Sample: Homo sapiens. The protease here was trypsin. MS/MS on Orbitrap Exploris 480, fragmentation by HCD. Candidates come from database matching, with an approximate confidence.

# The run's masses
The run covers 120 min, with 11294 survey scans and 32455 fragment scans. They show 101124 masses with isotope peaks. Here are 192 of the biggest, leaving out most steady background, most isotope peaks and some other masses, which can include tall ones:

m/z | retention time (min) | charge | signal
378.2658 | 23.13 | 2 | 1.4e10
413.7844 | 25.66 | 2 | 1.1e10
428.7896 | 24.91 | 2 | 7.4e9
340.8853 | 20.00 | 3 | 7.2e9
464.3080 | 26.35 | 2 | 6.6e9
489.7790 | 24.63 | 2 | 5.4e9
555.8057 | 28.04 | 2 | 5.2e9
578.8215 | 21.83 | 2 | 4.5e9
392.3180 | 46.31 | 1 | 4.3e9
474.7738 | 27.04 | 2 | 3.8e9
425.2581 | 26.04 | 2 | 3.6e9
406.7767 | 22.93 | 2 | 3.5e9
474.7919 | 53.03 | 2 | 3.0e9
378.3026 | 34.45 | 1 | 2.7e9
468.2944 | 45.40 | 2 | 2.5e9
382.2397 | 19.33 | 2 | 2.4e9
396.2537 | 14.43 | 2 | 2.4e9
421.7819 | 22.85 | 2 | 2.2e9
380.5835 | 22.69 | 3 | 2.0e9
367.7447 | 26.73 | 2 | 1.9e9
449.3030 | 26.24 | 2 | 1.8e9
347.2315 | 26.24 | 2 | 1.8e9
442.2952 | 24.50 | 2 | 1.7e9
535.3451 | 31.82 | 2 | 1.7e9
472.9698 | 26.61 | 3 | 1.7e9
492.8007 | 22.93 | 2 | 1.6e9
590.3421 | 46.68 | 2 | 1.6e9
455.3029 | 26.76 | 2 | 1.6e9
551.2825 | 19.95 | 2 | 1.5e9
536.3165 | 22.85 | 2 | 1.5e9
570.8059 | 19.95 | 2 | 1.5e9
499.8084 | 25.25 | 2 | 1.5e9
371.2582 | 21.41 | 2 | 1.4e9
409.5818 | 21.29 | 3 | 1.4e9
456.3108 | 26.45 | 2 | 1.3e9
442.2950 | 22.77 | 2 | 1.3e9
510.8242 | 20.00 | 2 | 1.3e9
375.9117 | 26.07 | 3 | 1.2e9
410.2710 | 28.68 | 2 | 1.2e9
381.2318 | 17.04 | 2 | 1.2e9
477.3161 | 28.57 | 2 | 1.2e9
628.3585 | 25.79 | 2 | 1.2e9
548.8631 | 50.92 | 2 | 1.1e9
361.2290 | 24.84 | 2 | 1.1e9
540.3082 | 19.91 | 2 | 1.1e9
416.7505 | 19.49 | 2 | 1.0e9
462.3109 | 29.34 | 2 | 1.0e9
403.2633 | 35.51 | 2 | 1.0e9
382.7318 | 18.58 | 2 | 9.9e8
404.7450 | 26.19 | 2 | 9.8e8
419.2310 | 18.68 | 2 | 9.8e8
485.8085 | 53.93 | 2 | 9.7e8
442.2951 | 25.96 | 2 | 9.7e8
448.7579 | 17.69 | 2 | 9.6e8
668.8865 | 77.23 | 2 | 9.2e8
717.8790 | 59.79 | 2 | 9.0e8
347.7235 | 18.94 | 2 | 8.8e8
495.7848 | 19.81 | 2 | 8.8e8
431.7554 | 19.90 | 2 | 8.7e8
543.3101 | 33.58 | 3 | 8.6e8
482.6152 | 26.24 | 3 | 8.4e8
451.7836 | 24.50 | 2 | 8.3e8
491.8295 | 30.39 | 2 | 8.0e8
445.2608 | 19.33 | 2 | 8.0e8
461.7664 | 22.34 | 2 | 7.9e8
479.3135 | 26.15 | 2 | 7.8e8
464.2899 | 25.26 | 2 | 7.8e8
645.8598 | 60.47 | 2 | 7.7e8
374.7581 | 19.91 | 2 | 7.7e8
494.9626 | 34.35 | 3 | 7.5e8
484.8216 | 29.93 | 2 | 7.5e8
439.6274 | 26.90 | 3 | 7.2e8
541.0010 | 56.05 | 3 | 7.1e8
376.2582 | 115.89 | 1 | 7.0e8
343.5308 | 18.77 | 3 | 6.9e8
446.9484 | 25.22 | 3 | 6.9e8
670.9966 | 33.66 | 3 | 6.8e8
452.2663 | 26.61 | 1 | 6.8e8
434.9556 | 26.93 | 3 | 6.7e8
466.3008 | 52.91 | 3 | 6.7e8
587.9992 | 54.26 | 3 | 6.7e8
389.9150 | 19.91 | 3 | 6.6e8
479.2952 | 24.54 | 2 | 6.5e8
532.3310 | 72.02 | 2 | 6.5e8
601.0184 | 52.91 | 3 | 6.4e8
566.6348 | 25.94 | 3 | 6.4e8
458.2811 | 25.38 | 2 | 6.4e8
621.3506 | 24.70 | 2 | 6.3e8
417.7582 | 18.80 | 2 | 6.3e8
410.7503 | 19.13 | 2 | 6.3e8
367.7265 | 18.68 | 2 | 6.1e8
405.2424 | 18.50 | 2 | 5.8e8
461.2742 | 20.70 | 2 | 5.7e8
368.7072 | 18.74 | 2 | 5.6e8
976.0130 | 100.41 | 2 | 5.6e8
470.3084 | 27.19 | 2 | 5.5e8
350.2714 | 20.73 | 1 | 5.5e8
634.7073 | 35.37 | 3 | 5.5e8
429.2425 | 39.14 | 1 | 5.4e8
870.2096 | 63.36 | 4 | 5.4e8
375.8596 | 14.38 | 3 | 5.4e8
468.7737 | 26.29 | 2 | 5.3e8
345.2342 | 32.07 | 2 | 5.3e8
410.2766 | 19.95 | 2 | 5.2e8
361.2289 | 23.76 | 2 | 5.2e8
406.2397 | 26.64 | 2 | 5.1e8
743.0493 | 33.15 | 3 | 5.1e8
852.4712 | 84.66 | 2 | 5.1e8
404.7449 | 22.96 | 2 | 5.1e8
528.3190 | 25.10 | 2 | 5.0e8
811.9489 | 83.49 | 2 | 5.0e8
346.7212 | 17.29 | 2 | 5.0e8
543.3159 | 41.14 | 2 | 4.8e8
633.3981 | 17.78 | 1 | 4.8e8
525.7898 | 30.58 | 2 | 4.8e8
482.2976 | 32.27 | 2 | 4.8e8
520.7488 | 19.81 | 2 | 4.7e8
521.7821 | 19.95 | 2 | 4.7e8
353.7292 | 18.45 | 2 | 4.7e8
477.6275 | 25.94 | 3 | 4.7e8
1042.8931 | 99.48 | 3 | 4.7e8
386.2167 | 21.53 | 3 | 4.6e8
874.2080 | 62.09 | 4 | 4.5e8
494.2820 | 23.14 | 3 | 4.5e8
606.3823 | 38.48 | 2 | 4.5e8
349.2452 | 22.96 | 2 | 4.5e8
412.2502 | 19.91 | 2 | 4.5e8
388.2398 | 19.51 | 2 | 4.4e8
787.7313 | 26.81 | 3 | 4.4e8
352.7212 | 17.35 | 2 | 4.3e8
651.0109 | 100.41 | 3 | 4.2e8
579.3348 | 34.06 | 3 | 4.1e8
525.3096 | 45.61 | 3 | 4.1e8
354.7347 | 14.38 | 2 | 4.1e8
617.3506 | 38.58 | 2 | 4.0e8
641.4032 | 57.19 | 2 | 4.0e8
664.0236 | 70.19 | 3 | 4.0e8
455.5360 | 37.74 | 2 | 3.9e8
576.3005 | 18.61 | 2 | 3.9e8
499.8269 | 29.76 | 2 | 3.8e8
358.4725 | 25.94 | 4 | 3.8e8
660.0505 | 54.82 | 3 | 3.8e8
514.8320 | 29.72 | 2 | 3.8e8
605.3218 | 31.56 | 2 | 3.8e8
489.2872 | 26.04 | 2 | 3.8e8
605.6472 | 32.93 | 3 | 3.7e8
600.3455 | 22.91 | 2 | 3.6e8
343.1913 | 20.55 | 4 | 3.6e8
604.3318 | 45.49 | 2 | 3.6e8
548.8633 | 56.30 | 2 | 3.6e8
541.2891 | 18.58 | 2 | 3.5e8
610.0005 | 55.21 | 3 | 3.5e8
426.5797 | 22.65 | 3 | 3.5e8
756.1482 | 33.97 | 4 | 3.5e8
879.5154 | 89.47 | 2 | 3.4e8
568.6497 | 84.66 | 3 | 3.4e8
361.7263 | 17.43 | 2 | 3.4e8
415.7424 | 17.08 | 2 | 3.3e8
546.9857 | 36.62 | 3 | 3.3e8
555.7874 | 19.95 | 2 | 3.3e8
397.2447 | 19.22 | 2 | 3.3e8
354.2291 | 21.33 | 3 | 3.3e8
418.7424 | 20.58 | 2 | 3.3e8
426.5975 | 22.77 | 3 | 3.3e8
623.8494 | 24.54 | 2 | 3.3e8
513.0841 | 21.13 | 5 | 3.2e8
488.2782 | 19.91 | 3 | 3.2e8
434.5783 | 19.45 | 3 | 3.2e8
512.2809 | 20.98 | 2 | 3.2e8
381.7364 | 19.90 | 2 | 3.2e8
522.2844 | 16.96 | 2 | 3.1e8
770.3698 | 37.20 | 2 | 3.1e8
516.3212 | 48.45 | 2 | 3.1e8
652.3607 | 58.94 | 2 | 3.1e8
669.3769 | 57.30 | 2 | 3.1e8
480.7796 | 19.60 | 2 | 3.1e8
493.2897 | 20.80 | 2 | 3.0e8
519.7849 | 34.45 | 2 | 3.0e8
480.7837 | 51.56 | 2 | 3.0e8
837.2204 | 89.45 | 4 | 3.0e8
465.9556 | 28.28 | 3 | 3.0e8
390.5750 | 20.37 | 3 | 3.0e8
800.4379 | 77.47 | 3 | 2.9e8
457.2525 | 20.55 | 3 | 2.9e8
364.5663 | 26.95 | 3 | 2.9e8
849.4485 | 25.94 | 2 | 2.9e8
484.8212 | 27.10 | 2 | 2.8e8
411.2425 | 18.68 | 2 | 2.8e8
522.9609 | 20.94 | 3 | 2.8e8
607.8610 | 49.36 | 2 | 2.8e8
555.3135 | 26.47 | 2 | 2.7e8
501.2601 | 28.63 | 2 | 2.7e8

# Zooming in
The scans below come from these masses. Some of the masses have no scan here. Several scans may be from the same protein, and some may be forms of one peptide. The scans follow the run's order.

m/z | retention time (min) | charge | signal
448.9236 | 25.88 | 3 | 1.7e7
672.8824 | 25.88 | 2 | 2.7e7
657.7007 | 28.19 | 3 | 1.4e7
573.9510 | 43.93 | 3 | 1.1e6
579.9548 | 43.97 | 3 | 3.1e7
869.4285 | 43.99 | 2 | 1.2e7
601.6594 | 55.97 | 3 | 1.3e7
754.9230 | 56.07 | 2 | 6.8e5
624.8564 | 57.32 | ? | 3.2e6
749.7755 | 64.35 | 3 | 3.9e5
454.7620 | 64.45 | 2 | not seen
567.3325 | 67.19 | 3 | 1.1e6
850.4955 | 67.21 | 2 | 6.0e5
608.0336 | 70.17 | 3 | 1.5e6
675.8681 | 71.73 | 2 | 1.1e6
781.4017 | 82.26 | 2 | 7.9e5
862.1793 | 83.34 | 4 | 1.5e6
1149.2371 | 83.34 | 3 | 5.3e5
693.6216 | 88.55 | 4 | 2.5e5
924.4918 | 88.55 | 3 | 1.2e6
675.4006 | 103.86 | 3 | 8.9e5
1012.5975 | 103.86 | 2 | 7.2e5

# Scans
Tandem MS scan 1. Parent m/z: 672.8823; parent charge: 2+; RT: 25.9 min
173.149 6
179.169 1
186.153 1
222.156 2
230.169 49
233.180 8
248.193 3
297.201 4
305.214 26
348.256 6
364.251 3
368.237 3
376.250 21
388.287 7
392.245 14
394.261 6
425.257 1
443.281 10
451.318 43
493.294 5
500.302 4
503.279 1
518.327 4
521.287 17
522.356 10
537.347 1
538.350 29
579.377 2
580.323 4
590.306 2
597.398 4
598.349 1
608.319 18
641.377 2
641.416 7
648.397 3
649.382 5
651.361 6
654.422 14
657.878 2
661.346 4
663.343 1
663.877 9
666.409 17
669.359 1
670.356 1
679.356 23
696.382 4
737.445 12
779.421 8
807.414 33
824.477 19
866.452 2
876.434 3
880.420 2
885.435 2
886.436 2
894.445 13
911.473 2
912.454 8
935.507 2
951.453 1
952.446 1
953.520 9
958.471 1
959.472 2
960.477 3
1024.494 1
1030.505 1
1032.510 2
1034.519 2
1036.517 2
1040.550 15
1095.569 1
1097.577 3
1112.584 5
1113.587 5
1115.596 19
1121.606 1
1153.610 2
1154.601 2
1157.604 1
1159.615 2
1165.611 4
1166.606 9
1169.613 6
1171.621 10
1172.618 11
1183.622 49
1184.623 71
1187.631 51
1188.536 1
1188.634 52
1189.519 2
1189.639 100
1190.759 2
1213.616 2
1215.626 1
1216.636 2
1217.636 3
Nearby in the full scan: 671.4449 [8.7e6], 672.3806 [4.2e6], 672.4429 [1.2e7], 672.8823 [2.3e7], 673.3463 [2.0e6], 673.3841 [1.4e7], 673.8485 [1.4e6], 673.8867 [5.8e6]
Labelled peaks:
451.32	y1
538.35	y2
666.41	y3
737.45	y4
824.48	y5
953.52	y6
392.25	b1
521.29	b2
608.32	b3
679.36	b4
807.41	b5
894.45	b6
648.40	y3-H2O
649.38	y3-NH3
935.51	y6-H2O
503.28	b2-H2O
590.31	b3-H2O
661.35	b4-H2O
876.43	b6-H2O
364.25	a1
493.29	a2
580.32	a3
651.36	a4
779.42	a5
866.45	a6
663.88	precursor-H2O^2
305.21	whole tag
Rank 1: (tmtpro)-SESAQSK(tmtpro)
Posterior probability: 99%
Not ruled out: nothing close
From: HLA class II histocompatibility antigen, DR beta 3 chain (HLA-DRB3, P79483) (or a close relative)

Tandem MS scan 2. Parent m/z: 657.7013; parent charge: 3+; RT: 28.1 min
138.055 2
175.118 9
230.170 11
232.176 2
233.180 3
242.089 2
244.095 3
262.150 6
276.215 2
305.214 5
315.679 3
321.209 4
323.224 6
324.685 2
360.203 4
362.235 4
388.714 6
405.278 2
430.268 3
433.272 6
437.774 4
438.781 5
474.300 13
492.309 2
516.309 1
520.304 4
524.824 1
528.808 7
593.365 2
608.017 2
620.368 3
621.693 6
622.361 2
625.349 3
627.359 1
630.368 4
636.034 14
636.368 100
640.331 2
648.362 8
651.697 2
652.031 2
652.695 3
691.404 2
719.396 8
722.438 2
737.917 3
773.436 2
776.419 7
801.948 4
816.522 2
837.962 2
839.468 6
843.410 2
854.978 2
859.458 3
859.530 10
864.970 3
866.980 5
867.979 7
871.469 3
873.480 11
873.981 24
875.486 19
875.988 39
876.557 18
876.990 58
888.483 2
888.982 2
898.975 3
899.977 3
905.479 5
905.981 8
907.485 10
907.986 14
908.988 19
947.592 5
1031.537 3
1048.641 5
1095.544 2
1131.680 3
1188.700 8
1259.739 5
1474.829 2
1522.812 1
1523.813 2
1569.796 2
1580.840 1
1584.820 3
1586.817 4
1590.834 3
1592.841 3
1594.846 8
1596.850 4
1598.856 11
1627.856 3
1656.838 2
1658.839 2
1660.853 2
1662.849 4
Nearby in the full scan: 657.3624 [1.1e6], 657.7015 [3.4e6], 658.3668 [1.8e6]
Labelled peaks:
876.56	y5
438.78	y5^2
947.59	y6
474.30	y6^2
1048.64	y7
524.82	y7^2
362.24	b1
433.27	b2
520.30	b3
648.36	b4
719.40	b5
776.42	b6
1095.54	b9
859.53	y5-NH3
430.27	y5-NH3^2
516.31	y7-NH3^2
1131.68	y8-CH4SO
1188.70	y9-CH4SO
1259.74	y10-CH4SO
1474.83	y12-CH4SO
1592.84	y13-NH3
859.46	b7-CH4SO
1031.54	b9-CH4SO
405.28	a2
492.31	a3
620.37	a4
691.40	a5
636.37	precursor-CH4SO^3
651.70	precursor-H2O^3
652.03	precursor-NH3^3
305.21	whole tag
Rank 1: (tmtpro)-GASQAGM(ox)TAPGTK(tmtpro)R(me)
Posterior probability: 30%
Not ruled out: nothing close
From: Calponin-1 (CNN1, P51911), if the peptide is right

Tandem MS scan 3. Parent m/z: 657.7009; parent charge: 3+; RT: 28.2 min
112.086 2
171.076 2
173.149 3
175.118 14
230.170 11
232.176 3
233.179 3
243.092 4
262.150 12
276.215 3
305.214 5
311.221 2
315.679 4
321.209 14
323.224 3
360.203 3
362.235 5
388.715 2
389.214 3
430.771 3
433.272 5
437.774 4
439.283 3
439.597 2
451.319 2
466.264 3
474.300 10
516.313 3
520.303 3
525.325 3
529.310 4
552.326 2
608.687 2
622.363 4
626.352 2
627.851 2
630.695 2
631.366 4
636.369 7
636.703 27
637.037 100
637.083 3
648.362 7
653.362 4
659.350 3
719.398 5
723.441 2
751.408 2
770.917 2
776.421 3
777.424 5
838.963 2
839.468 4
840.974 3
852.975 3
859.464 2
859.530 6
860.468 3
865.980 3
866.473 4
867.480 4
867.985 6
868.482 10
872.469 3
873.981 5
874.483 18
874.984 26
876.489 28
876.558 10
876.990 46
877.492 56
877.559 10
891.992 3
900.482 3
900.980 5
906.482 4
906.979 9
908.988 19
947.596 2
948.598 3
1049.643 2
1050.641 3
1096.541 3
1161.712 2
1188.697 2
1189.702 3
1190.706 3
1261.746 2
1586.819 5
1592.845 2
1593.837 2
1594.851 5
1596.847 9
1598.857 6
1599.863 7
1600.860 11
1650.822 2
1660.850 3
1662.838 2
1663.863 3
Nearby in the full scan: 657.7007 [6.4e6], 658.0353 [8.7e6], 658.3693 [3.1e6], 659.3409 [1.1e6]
Labelled peaks: nothing assigned
Rank 1: unknown

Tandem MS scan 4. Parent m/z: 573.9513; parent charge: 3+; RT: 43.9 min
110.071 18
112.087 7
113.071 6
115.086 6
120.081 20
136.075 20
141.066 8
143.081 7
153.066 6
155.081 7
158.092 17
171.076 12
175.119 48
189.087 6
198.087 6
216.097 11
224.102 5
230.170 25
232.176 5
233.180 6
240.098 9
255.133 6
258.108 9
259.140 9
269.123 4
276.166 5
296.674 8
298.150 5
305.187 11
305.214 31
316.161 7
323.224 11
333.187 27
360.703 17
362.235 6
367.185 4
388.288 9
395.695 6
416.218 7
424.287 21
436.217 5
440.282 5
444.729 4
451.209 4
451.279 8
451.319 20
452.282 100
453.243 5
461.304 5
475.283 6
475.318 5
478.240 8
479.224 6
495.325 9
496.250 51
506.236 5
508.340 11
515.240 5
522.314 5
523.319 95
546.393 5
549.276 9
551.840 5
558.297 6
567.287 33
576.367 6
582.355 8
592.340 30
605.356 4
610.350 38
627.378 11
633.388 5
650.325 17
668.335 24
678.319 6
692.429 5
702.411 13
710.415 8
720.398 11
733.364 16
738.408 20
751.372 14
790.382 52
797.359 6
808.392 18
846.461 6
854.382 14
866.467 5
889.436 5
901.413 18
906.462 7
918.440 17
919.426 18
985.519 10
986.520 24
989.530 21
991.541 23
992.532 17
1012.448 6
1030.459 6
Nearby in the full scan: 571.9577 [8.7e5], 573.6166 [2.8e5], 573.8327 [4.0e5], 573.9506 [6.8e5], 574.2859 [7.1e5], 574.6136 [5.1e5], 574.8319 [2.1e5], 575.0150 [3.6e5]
Labelled peaks:
175.12	y1
276.17	y2
333.19	y3
496.25	y4
567.29	y5
650.33	y6
797.36	y7
854.38	y8
452.28	b1
523.32	b2
610.35	b3
738.41	b4
866.47	b5
158.09	y1-NH3
259.14	y2-NH3
316.16	y3-NH3
478.24	y4-H2O
479.22	y4-NH3
549.28	y5-H2O
733.36	y7-CH4SO
790.38	y8-CH4SO
918.44	y9-CH4SO
592.34	b3-H2O
720.40	b4-H2O
906.46	b6-NH3
424.29	a1
495.33	a2
582.36	a3
710.42	a4
155.08	internal T(-h2o)A
198.09	internal SQ-H2O
216.10	internal SQ
112.09	imm. R-NH3
120.08	imm. F
136.08	imm. Y
305.21	whole tag
Rank 1: (tmtpro)-FASQQGM(ox)T(-h2o)AYGTR
Posterior probability: 85%
Not ruled out: nothing close
From: Calponin-1 (CNN1, P51911)

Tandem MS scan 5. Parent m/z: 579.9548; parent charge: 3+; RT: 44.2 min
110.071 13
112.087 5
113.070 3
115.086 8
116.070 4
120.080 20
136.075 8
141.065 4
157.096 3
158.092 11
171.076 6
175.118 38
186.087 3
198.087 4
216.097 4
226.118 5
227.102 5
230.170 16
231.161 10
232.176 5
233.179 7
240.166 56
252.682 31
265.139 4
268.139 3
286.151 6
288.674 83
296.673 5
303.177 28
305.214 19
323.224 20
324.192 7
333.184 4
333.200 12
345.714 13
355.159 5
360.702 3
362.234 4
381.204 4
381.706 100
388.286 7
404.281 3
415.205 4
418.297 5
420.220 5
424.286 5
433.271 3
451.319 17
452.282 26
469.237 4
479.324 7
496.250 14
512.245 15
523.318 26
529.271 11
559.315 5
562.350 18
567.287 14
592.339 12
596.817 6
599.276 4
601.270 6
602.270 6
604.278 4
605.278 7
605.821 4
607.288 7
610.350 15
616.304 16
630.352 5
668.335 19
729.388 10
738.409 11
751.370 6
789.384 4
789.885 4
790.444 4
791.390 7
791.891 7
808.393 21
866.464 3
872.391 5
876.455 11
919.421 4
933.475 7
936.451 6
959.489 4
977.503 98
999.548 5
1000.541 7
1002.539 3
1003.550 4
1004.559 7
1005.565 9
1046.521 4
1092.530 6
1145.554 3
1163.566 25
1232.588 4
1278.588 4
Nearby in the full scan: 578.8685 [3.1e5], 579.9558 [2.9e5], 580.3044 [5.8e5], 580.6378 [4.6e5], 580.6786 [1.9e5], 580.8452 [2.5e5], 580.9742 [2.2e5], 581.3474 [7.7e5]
Relative to scan 4, this peptide measures about 18.01 Da heavier. Recurring here: that scan's b2, b3, b4, b5, y1, y3, y4 and y5. Shifted by that mass: that scan's y6 to 668.34, y8 to 872.39.
Labelled peaks:
175.12	y1
333.18	y3
496.25	y4
567.29	y5
668.34	y6
872.39	y8
452.28	b1
523.32	b2
610.35	b3
738.41	b4
866.46	b5
158.09	y1-NH3
751.37	y7-CH4SO
808.39	y8-CH4SO
936.45	y9-CH4SO
592.34	b3-H2O
424.29	a1
112.09	imm. R-NH3
120.08	imm. F
136.08	imm. Y
305.21	whole tag
Rank 1: (tmtpro)-FASQQGM(ox)TAYGTR
Posterior probability: 99%
Not ruled out: nothing close
From: Calponin-1 (CNN1, P51911)

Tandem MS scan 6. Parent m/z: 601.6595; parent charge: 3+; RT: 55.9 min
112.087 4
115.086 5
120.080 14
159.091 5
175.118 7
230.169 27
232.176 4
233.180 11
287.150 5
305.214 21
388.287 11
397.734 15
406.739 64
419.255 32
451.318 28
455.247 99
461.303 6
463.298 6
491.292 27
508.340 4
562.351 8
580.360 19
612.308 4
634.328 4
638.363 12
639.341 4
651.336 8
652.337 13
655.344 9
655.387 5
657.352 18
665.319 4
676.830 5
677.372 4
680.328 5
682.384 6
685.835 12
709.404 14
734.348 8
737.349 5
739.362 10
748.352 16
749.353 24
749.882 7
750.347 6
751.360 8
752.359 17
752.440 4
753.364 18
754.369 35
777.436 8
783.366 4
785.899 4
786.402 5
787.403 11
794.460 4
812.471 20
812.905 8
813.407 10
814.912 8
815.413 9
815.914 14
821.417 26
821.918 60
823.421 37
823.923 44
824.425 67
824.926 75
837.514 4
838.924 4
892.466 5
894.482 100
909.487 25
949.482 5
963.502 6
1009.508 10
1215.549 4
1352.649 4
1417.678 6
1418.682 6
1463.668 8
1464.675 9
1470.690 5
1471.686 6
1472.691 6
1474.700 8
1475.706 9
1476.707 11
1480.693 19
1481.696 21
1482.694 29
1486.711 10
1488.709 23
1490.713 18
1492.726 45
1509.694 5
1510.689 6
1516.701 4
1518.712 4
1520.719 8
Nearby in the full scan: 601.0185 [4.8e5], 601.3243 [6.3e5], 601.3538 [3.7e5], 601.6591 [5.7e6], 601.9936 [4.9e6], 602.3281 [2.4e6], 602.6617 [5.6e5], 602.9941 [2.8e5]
Labelled peaks:
451.32	y1
580.36	y2
709.40	y3
894.48	y5
1009.51	y6
491.29	b1
638.36	b2
794.46	b3
397.73	b3^2
909.49	b4
455.25	b4^2
612.31	b7^2
1352.65	b8
676.83	b8^2
562.35	y2-H2O
777.44	b3-NH3
892.47	b4-NH3
949.48	b5-NH3
463.30	a1
112.09	imm. R-NH3
120.08	imm. F
159.09	imm. W
305.21	whole tag
Rank 1: (tmtpro)-WFRN(deam)GQEEK(tmtpro)
Posterior probability: 99%
Not ruled out: nothing close
From: HLA class II histocompatibility antigen, DR beta 3 chain (HLA-DRB3, P79483) (or a close relative)

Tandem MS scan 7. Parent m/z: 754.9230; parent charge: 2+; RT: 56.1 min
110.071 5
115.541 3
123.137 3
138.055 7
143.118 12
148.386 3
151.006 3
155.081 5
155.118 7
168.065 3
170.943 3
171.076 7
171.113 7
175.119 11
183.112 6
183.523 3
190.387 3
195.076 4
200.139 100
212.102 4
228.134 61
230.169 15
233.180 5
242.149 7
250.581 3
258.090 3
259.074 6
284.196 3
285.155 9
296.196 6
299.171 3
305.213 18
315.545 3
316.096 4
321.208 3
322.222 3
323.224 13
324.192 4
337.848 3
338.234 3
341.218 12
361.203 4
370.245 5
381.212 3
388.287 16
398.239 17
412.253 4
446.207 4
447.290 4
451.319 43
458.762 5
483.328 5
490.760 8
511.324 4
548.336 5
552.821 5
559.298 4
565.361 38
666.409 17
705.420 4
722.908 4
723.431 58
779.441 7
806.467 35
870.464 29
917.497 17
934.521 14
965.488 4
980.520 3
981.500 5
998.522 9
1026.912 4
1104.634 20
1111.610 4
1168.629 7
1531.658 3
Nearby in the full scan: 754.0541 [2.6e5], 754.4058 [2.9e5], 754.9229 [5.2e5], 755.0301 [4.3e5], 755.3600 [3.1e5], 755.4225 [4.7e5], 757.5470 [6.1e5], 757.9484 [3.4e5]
Labelled peaks:
451.32	y1
565.36	y2
666.41	y3
723.43	y4
870.46	y5
998.52	y6
1111.61	y7
1168.63	y8
228.13	b2
341.22	b3
398.24	b4
511.32	b5
548.34	y2-NH3
705.42	y4-H2O
806.47	y5-CH4SO
934.52	y6-CH4SO
980.52	y6-H2O
981.50	y6-NH3
490.76	y6-H2O^2
1104.63	y8-CH4SO
324.19	b3-NH3
381.21	b4-NH3
779.44	b8-CH4SO
200.14	a2
370.25	a4
483.33	a5
143.12	internal IG-CO
171.11	internal IG
242.15	internal LQ
284.20	internal IIG
299.17	internal GLQ
412.25	internal IGLQ
446.21	internal GLQM(ox)
305.21	whole tag
Rank 1: NIIGLQM(ox)GTNK(tmtpro)
Posterior probability: 99%
Not ruled out: nothing close
From: Calponin-1 (CNN1, P51911)

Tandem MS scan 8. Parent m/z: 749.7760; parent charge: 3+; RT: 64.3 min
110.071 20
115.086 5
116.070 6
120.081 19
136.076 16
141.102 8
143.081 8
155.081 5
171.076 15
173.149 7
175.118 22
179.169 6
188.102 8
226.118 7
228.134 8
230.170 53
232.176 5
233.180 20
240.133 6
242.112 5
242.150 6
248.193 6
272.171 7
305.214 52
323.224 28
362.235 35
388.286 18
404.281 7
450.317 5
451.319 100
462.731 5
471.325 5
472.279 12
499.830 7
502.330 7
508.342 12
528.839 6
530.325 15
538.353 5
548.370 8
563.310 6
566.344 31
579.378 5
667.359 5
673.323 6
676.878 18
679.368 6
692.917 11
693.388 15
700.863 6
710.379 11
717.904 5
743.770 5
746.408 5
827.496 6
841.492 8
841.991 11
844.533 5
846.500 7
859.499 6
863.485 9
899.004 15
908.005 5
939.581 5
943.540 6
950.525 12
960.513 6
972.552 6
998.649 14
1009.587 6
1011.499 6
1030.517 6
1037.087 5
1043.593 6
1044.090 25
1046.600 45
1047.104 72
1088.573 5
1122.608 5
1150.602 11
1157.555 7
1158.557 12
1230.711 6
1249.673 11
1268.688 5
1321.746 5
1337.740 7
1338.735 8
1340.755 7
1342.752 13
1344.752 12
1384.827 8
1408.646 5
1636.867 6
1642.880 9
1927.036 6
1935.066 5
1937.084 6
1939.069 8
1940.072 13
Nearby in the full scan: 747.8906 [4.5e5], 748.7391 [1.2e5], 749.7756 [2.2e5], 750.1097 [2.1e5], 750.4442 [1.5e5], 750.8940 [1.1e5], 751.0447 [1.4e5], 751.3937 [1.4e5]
Labelled peaks:
451.32	y1
566.34	y2
998.65	y3
499.83	y3^2
1384.83	y7
692.92	y7^2
859.50	y10^2
943.54	y12^2
362.24	b1
530.33	b3
693.39	b4
863.49	b6
950.53	b7
1150.60	b9
1249.67	b10
841.49	b11^2
899.00	b12^2
502.33	a3
1122.61	a9
743.77	precursor-H2O^3
136.08	imm. Y
305.21	whole tag
841.99	b11^2 M+1
Rank 1: (tmtpro)-GPAYGLSAEVK(tmtpro)N(deam)K(tmtpro)
Posterior probability: 99%
Not ruled out: nothing close
From: Calponin-1 (CNN1, P51911)

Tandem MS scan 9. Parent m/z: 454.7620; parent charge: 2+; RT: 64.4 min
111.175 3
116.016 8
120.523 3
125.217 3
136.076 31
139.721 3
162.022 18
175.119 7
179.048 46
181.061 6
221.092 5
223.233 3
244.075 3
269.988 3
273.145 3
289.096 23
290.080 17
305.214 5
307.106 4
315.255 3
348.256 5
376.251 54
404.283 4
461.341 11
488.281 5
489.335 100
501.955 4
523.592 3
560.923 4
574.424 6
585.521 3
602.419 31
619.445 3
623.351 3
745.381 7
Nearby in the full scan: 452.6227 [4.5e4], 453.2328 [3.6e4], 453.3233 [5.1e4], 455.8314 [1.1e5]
Labelled peaks: nothing assigned
Rank 1: unknown

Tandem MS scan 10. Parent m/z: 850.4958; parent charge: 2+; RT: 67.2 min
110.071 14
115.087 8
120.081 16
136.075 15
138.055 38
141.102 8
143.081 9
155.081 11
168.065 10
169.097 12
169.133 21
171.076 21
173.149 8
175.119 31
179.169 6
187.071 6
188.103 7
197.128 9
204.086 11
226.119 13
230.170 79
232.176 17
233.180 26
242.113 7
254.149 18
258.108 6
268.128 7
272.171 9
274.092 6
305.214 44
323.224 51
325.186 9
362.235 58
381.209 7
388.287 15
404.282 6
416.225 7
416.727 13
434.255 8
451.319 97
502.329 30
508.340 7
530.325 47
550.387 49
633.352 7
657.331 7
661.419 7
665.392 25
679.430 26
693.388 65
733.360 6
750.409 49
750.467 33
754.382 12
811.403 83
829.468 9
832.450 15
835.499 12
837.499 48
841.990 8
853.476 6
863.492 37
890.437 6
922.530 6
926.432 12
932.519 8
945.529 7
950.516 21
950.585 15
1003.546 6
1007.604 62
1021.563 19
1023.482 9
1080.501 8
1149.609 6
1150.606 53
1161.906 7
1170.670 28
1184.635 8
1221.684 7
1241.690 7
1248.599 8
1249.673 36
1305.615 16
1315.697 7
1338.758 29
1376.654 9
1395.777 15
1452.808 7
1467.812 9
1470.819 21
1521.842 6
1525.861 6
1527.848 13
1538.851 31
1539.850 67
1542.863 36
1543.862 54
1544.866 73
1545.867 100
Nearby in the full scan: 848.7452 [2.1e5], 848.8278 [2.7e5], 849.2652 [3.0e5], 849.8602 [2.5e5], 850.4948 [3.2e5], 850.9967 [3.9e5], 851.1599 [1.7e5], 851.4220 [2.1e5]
Compared with scan 8, this peptide measures about 547.33 Da lighter. Shared peaks include scan 8's b1, b3, b4, b6, b9, b10 and y1. Shifted by that mass: that scan's y7 to 837.50 (y5 here).
Labelled peaks:
451.32	y1
550.39	y2
679.43	y3
750.47	y4
837.50	y5
950.59	y6
1007.60	y7
1170.67	y8
1338.76	y10
362.24	b1
530.33	b3
693.39	b4
750.41	b5
863.49	b6
1021.56	b8
1150.61	b9
1249.67	b10
661.42	y3-H2O
932.52	b7-H2O
1003.55	b8-H2O
502.33	a3
665.39	a4
835.50	a6
1221.68	a10
841.99	precursor-NH3^2
136.08	imm. Y
305.21	whole tag
Rank 1: (tmtpro)-GPAYGLSAEVK(tmtpro)
Posterior probability: 99%
Not ruled out: nothing close
From: Calponin-1 (CNN1, P51911)

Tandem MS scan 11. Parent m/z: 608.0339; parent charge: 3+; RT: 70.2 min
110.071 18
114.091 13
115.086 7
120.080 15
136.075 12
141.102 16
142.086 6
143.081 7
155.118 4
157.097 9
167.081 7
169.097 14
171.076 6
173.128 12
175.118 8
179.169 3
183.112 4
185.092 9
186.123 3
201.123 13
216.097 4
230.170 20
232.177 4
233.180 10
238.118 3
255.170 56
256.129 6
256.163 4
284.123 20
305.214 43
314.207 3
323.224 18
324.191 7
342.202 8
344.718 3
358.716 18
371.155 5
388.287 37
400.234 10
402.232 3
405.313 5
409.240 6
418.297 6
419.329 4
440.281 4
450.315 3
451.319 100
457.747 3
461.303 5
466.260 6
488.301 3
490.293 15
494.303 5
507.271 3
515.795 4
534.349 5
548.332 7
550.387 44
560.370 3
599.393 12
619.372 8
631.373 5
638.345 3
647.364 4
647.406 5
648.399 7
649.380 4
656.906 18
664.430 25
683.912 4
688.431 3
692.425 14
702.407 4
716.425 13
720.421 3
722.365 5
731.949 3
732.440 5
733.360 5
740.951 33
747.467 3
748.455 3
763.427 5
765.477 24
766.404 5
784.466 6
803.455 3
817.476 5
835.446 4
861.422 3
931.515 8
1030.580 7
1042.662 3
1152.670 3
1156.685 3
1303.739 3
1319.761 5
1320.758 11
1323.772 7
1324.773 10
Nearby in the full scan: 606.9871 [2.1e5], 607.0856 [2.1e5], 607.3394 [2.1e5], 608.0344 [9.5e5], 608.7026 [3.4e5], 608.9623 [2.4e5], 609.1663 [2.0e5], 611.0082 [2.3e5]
Labelled peaks:
451.32	y1
550.39	y2
664.43	y3
765.48	y4
599.39	y5^2
656.91	y6^2
692.43	y7^2
740.95	y8^2
494.30	y8^3
784.47	y9^2
142.09	b1
255.17	b2
342.20	b3
647.41	y3-NH3
747.47	y4-H2O
748.46	y4-NH3
648.40	y6-NH3^2
683.91	y7-NH3^2
731.95	y8-H2O^2
732.44	y8-NH3^2
324.19	b3-H2O
114.09	a1
314.21	a3
238.12	internal SPA-H2O
256.13	internal SPA
284.12	internal PAD
371.16	internal SPAD
619.37	internal ADK(tmtpro)
631.37	internal DK(tmtpro)T-H2O
649.38	internal DK(tmtpro)T
716.43	internal PADK(tmtpro)
720.42	internal ADK(tmtpro)T
763.43	internal DK(tmtpro)TN
817.48	internal PADK(tmtpro)T
931.52	internal PADK(tmtpro)TN
305.21	whole tag
Rank 1: (ac)-VLSPADK(tmtpro)TNVK(tmtpro)
Posterior probability: 99%
Not ruled out: nothing close
From: Hemoglobin subunit alpha (HBA1, P69905) (or a close relative)

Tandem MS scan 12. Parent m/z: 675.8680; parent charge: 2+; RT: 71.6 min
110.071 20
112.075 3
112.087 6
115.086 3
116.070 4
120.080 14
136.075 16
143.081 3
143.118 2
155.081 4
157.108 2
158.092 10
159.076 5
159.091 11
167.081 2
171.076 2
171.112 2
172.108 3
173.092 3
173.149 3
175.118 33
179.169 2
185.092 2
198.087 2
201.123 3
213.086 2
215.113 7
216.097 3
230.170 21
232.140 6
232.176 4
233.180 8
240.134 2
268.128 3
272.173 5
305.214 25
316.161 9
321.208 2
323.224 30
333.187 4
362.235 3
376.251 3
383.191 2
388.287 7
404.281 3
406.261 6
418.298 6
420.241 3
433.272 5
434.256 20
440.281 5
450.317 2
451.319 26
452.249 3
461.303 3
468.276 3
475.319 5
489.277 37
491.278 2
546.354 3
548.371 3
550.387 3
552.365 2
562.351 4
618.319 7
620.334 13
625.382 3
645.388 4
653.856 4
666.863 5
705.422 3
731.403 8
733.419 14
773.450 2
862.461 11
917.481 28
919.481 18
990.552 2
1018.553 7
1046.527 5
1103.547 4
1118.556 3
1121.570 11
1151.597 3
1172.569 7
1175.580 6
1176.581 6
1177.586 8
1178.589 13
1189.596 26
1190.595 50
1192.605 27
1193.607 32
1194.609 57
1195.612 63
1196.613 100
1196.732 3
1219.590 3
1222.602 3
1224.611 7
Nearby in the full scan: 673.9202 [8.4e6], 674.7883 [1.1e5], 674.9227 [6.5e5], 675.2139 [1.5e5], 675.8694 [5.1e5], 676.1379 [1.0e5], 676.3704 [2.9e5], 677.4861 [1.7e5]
Labelled peaks:
175.12	y1
232.14	y2
333.19	y3
489.28	y5
618.32	y6
731.40	y7
917.48	y8
434.26	b1
620.33	b2
733.42	b3
862.46	b4
919.48	b5
1018.55	b6
157.11	y1-H2O
158.09	y1-NH3
215.11	y2-NH3
316.16	y3-NH3
406.26	a1
705.42	a3
990.55	a6
666.86	precursor-H2O^2
112.09	imm. R-NH3
159.09	imm. W
305.21	whole tag
Rank 1: (tmtpro)-EWIEGVTGR
Posterior probability: 99%
Not ruled out: nothing close
From: Calponin-1 (CNN1, P51911)

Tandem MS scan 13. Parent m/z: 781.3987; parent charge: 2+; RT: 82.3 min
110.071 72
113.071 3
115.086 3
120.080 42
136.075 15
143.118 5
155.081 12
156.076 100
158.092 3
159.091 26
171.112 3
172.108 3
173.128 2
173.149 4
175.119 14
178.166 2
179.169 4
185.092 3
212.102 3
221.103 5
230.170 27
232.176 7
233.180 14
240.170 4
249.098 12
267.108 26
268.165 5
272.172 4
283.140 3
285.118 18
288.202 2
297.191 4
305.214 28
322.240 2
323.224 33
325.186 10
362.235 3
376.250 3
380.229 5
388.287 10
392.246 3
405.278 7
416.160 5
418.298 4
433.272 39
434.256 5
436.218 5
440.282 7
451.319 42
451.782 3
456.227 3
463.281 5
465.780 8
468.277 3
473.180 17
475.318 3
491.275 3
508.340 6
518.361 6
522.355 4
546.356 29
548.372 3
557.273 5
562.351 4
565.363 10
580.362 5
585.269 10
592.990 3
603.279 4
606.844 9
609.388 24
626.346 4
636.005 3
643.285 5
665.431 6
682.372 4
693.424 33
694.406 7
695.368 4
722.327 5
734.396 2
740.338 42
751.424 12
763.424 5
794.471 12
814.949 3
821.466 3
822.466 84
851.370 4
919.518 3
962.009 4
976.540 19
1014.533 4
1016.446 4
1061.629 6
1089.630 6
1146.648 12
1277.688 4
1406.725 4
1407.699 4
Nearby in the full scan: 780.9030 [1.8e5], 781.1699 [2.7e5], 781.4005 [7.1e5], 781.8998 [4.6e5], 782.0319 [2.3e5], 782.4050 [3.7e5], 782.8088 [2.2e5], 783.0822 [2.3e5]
Labelled peaks:
156.08	y1
285.12	y2
416.16	y3
473.18	y4
643.29	y6
740.34	y7
1016.45	y9
433.27	b1
546.36	b2
693.42	b3
822.47	b4
919.52	b5
976.54	b6
1089.63	b7
1146.65	b8
1277.69	b9
1406.73	b10
267.11	y2-H2O
722.33	y7-H2O
851.37	y8-H2O
405.28	a1
518.36	a2
665.43	a3
794.47	a4
1061.63	a7
143.12	internal GL-CO
155.08	internal PG
171.11	internal GL
268.17	internal PGL
325.19	internal PGLG
456.23	internal PGLGM
585.27	internal PGLGME
110.07	imm. H
120.08	imm. F
305.21	whole tag
Rank 1: (tmtpro)-QIFEPGLGMEH
Posterior probability: 99%
Not ruled out: nothing close
From: Calponin-1 (CNN1, P51911)

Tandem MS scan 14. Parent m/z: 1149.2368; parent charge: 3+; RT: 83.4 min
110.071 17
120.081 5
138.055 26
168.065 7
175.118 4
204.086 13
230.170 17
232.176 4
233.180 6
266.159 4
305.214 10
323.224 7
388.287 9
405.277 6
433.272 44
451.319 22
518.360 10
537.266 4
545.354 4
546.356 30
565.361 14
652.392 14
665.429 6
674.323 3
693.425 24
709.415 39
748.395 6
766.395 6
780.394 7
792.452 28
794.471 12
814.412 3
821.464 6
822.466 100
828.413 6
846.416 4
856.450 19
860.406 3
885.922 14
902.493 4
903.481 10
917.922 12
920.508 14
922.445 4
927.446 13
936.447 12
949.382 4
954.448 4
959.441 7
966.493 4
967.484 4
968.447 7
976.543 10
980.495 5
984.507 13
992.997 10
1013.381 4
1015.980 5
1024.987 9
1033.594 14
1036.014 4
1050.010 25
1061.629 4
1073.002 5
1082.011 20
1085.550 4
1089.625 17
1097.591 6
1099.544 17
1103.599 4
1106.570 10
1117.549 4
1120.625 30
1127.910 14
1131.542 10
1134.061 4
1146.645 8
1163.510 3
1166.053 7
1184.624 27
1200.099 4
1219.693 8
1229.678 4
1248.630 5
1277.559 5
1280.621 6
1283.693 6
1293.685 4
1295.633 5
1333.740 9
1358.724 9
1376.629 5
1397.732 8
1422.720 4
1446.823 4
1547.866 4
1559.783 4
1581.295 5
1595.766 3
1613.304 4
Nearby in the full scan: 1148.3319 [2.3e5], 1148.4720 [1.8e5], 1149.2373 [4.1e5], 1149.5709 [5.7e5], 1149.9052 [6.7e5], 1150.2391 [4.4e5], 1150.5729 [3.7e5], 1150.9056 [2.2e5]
Relative to scan 13, this peptide measures about 1883.91 Da heavier. The peaks in common include scan 13's b1, b2, b3, b4, b6, b7 and b8.
Labelled peaks:
451.32	y1
565.36	y2
652.39	y3
709.42	y4
856.45	y5
984.51	y6
1097.59	y7
1184.62	y8
1283.69	y9
1397.73	y10
433.27	b1
546.36	b2
693.43	b3
822.47	b4
976.54	b6
1089.63	b7
1146.65	b8
1293.69	b9
1422.72	b10
1559.78	b11
780.39	b11^2
860.41	b12^2
917.92	b13^2
968.45	b14^2
1024.99	b15^2
1082.01	b16^2
1131.54	b17^2
1295.63	b20^2
792.45	y5-CH4SO
920.51	y6-CH4SO
966.49	y6-H2O
967.48	y6-NH3
1033.59	y7-CH4SO
1120.63	y8-CH4SO
1219.69	y9-CH4SO
1333.74	y10-CH4SO
1446.82	y11-CH4SO
1547.87	y12-CH4SO
902.49	b5-NH3
1229.68	b9-CH4SO
1358.72	b10-CH4SO
959.44	b14-H2O^2
1015.98	b15-H2O^2
1073.00	b16-H2O^2
1166.05	b18-H2O^2
405.28	a1
518.36	a2
665.43	a3
794.47	a4
1061.63	a7
1127.91	precursor-CH4SO^3
110.07	imm. H
120.08	imm. F
305.21	whole tag
Rank 1: (tmtpro)-QIFEPGLGM(ox)EHC(cam)DTLNVSLQM(ox)GSNK(tmtpro)
Posterior probability: 99%
Not ruled out: nothing close
From: Calponin-1 (CNN1, P51911)

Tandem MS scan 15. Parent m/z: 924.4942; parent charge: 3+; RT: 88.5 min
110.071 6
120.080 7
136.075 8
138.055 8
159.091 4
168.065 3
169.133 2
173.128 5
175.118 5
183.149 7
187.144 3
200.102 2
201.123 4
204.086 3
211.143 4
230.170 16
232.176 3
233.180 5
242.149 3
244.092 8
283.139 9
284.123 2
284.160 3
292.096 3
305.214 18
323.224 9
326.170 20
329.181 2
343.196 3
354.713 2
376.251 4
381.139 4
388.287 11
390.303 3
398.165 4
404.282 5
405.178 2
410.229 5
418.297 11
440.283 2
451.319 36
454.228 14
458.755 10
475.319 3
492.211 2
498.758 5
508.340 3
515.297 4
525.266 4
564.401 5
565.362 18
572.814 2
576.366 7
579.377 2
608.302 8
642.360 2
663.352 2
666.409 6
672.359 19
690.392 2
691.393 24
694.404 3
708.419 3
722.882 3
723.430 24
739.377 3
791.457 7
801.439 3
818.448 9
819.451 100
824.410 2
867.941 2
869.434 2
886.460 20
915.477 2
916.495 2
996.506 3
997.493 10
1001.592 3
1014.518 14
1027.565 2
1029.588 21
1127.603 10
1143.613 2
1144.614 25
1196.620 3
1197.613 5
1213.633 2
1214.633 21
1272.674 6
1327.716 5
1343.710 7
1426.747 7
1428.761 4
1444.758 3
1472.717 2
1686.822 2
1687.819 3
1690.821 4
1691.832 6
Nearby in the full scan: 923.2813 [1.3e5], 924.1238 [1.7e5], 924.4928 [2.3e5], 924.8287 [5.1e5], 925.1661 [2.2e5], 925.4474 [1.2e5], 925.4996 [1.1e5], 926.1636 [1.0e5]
Labelled peaks:
451.32	y1
565.36	y2
666.41	y3
723.43	y4
886.46	y5
1014.52	y6
1127.60	y7
1214.63	y8
1327.72	y9
1428.76	y10
418.30	b1
475.32	b2
576.37	b3
691.39	b4
819.45	b5
916.50	b6
1029.59	b7
1144.61	b8
1272.67	b9
1343.71	b10
1444.76	b11
869.43	y5-NH3
996.51	y6-H2O
997.49	y6-NH3
498.76	y6-H2O^2
1196.62	y8-H2O
1197.61	y8-NH3
801.44	b5-H2O
1426.75	b11-H2O
390.30	a1
791.46	a5
1001.59	a7
173.13	internal IS-CO
183.15	internal PL-CO
200.10	internal QA
201.12	internal IS
211.14	internal PL
242.15	internal LQ
244.09	internal DQ
292.10	internal QM(diox)
326.17	internal PLD
329.18	internal SLQ
405.18	internal LQM(diox)
454.23	internal DQPL
492.21	internal SLQM(diox)
525.27	internal PLDQA
305.21	whole tag
Rank 1: (tmtpro)-LGTDQPLDQATISLQM(diox)GTNK(tmtpro)
Posterior probability: 90%
Not ruled out: nothing close
From: Calponin-1 (CNN1, P51911)

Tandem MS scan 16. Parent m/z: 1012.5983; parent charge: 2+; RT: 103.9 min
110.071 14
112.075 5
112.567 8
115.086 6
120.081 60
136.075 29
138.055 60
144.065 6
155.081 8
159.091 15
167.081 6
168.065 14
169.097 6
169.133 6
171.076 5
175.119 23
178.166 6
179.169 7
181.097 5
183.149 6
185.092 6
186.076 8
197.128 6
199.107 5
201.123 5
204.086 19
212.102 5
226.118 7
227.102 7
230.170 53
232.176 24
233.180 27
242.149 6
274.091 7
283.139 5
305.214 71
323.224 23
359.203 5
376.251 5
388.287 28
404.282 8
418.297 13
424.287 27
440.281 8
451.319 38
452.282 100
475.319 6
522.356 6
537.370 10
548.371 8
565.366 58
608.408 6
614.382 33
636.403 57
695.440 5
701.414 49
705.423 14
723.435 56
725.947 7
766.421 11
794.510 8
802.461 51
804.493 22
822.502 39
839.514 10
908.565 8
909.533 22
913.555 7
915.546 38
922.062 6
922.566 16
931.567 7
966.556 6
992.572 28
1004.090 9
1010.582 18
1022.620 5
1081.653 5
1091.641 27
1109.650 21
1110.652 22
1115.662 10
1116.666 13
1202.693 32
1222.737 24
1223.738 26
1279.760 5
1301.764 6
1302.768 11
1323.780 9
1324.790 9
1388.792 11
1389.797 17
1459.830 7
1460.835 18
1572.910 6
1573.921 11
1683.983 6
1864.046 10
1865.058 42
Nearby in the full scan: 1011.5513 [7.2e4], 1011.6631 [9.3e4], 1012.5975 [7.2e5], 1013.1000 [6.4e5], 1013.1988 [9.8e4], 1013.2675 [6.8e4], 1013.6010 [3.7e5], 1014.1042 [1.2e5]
Labelled peaks:
614.38	y2
701.41	y3
802.46	y4
915.55	y5
1115.66	y7
1202.69	y8
1301.76	y9
1388.79	y10
1459.83	y11
1572.91	y12
452.28	b1
565.37	b2
636.40	b3
723.44	b4
822.50	b5
909.53	b6
1010.58	b7
1109.65	b8
1222.74	b9
1323.78	b10
922.06	b12^2
705.42	b4-H2O
804.49	b5-H2O
992.57	b7-H2O
1091.64	b8-H2O
913.56	b12-NH3^2
424.29	a1
537.37	a2
608.41	a3
695.44	a4
794.51	a5
1081.65	a8
1004.09	precursor-NH3^2
201.12	internal TV
120.08	imm. F
136.08	imm. Y
305.21	whole tag
1110.65	b8 M+1
1116.67	y7 M+1
1223.74	b9 M+1
1324.79	b10 M+1
1389.80	y10 M+1
1573.92	y12 M+1
Rank 1: (tmtpro)-FLASVSTVLTSK(tmtpro)Y
Posterior probability: 99%
Not ruled out: nothing close
From: Hemoglobin subunit alpha (HBA1, P69905) (or a close relative)

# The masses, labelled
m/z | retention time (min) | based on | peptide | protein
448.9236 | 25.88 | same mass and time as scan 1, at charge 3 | (tmtpro)-SESAQSK(tmtpro) | HLA-DRB3 (or a close relative)
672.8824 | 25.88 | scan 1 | (tmtpro)-SESAQSK(tmtpro) | HLA-DRB3 (or a close relative)
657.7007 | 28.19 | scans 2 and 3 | (tmtpro)-GASQAGM(ox)TAPGTK(tmtpro)R(me) (only a guess) | CNN1, if the peptide is right
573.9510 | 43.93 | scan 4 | (tmtpro)-FASQQGM(ox)T(-h2o)AYGTR | CNN1
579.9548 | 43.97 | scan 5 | (tmtpro)-FASQQGM(ox)TAYGTR | CNN1
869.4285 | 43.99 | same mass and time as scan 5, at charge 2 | (tmtpro)-FASQQGM(ox)TAYGTR | CNN1
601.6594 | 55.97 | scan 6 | (tmtpro)-WFRN(deam)GQEEK(tmtpro) | HLA-DRB3 (or a close relative)
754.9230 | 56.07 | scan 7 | NIIGLQM(ox)GTNK(tmtpro) | CNN1
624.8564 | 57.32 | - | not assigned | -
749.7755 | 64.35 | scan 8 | (tmtpro)-GPAYGLSAEVK(tmtpro)N(deam)K(tmtpro) | CNN1
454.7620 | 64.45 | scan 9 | not assigned | -
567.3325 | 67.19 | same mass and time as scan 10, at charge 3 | (tmtpro)-GPAYGLSAEVK(tmtpro) | CNN1
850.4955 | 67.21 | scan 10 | (tmtpro)-GPAYGLSAEVK(tmtpro) | CNN1
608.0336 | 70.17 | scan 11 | (ac)-VLSPADK(tmtpro)TNVK(tmtpro) | HBA1 (or a close relative)
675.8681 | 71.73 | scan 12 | (tmtpro)-EWIEGVTGR | CNN1
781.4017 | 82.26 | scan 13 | (tmtpro)-QIFEPGLGMEH | CNN1
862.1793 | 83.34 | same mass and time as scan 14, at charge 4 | (tmtpro)-QIFEPGLGM(ox)EHC(cam)DTLNVSLQM(ox)GSNK(tmtpro) | CNN1
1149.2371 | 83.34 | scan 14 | (tmtpro)-QIFEPGLGM(ox)EHC(cam)DTLNVSLQM(ox)GSNK(tmtpro) | CNN1
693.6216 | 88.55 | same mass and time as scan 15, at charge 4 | (tmtpro)-LGTDQPLDQATISLQM(diox)GTNK(tmtpro) | CNN1
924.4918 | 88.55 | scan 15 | (tmtpro)-LGTDQPLDQATISLQM(diox)GTNK(tmtpro) | CNN1
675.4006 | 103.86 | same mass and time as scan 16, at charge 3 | (tmtpro)-FLASVSTVLTSK(tmtpro)Y | HBA1 (or a close relative)
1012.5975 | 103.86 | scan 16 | (tmtpro)-FLASVSTVLTSK(tmtpro)Y | HBA1 (or a close relative)

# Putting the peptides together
- Scans 1 and 6: 2 peptides of HLA class II histocompatibility antigen, DR beta 3 chain (HLA-DRB3, P79483). These scans cover residues 160-168 and 221-227 of its 266 residues. Each could also come from a close relative.
- Scans 4, 5, 7, 8, 10, 12, 13, 14 and 15: 8 peptides of Calponin-1 (CNN1, P51911). These scans cover residues 9-21, 36-44, 162-185, 193-212 and 227-251 of its 297 residues. Scan 2 may belong here too.
- Scans 11 and 16: 2 peptides of Hemoglobin subunit alpha (HBA1, P69905). These scans cover residues 2-12 and 129-141 of its 142 residues.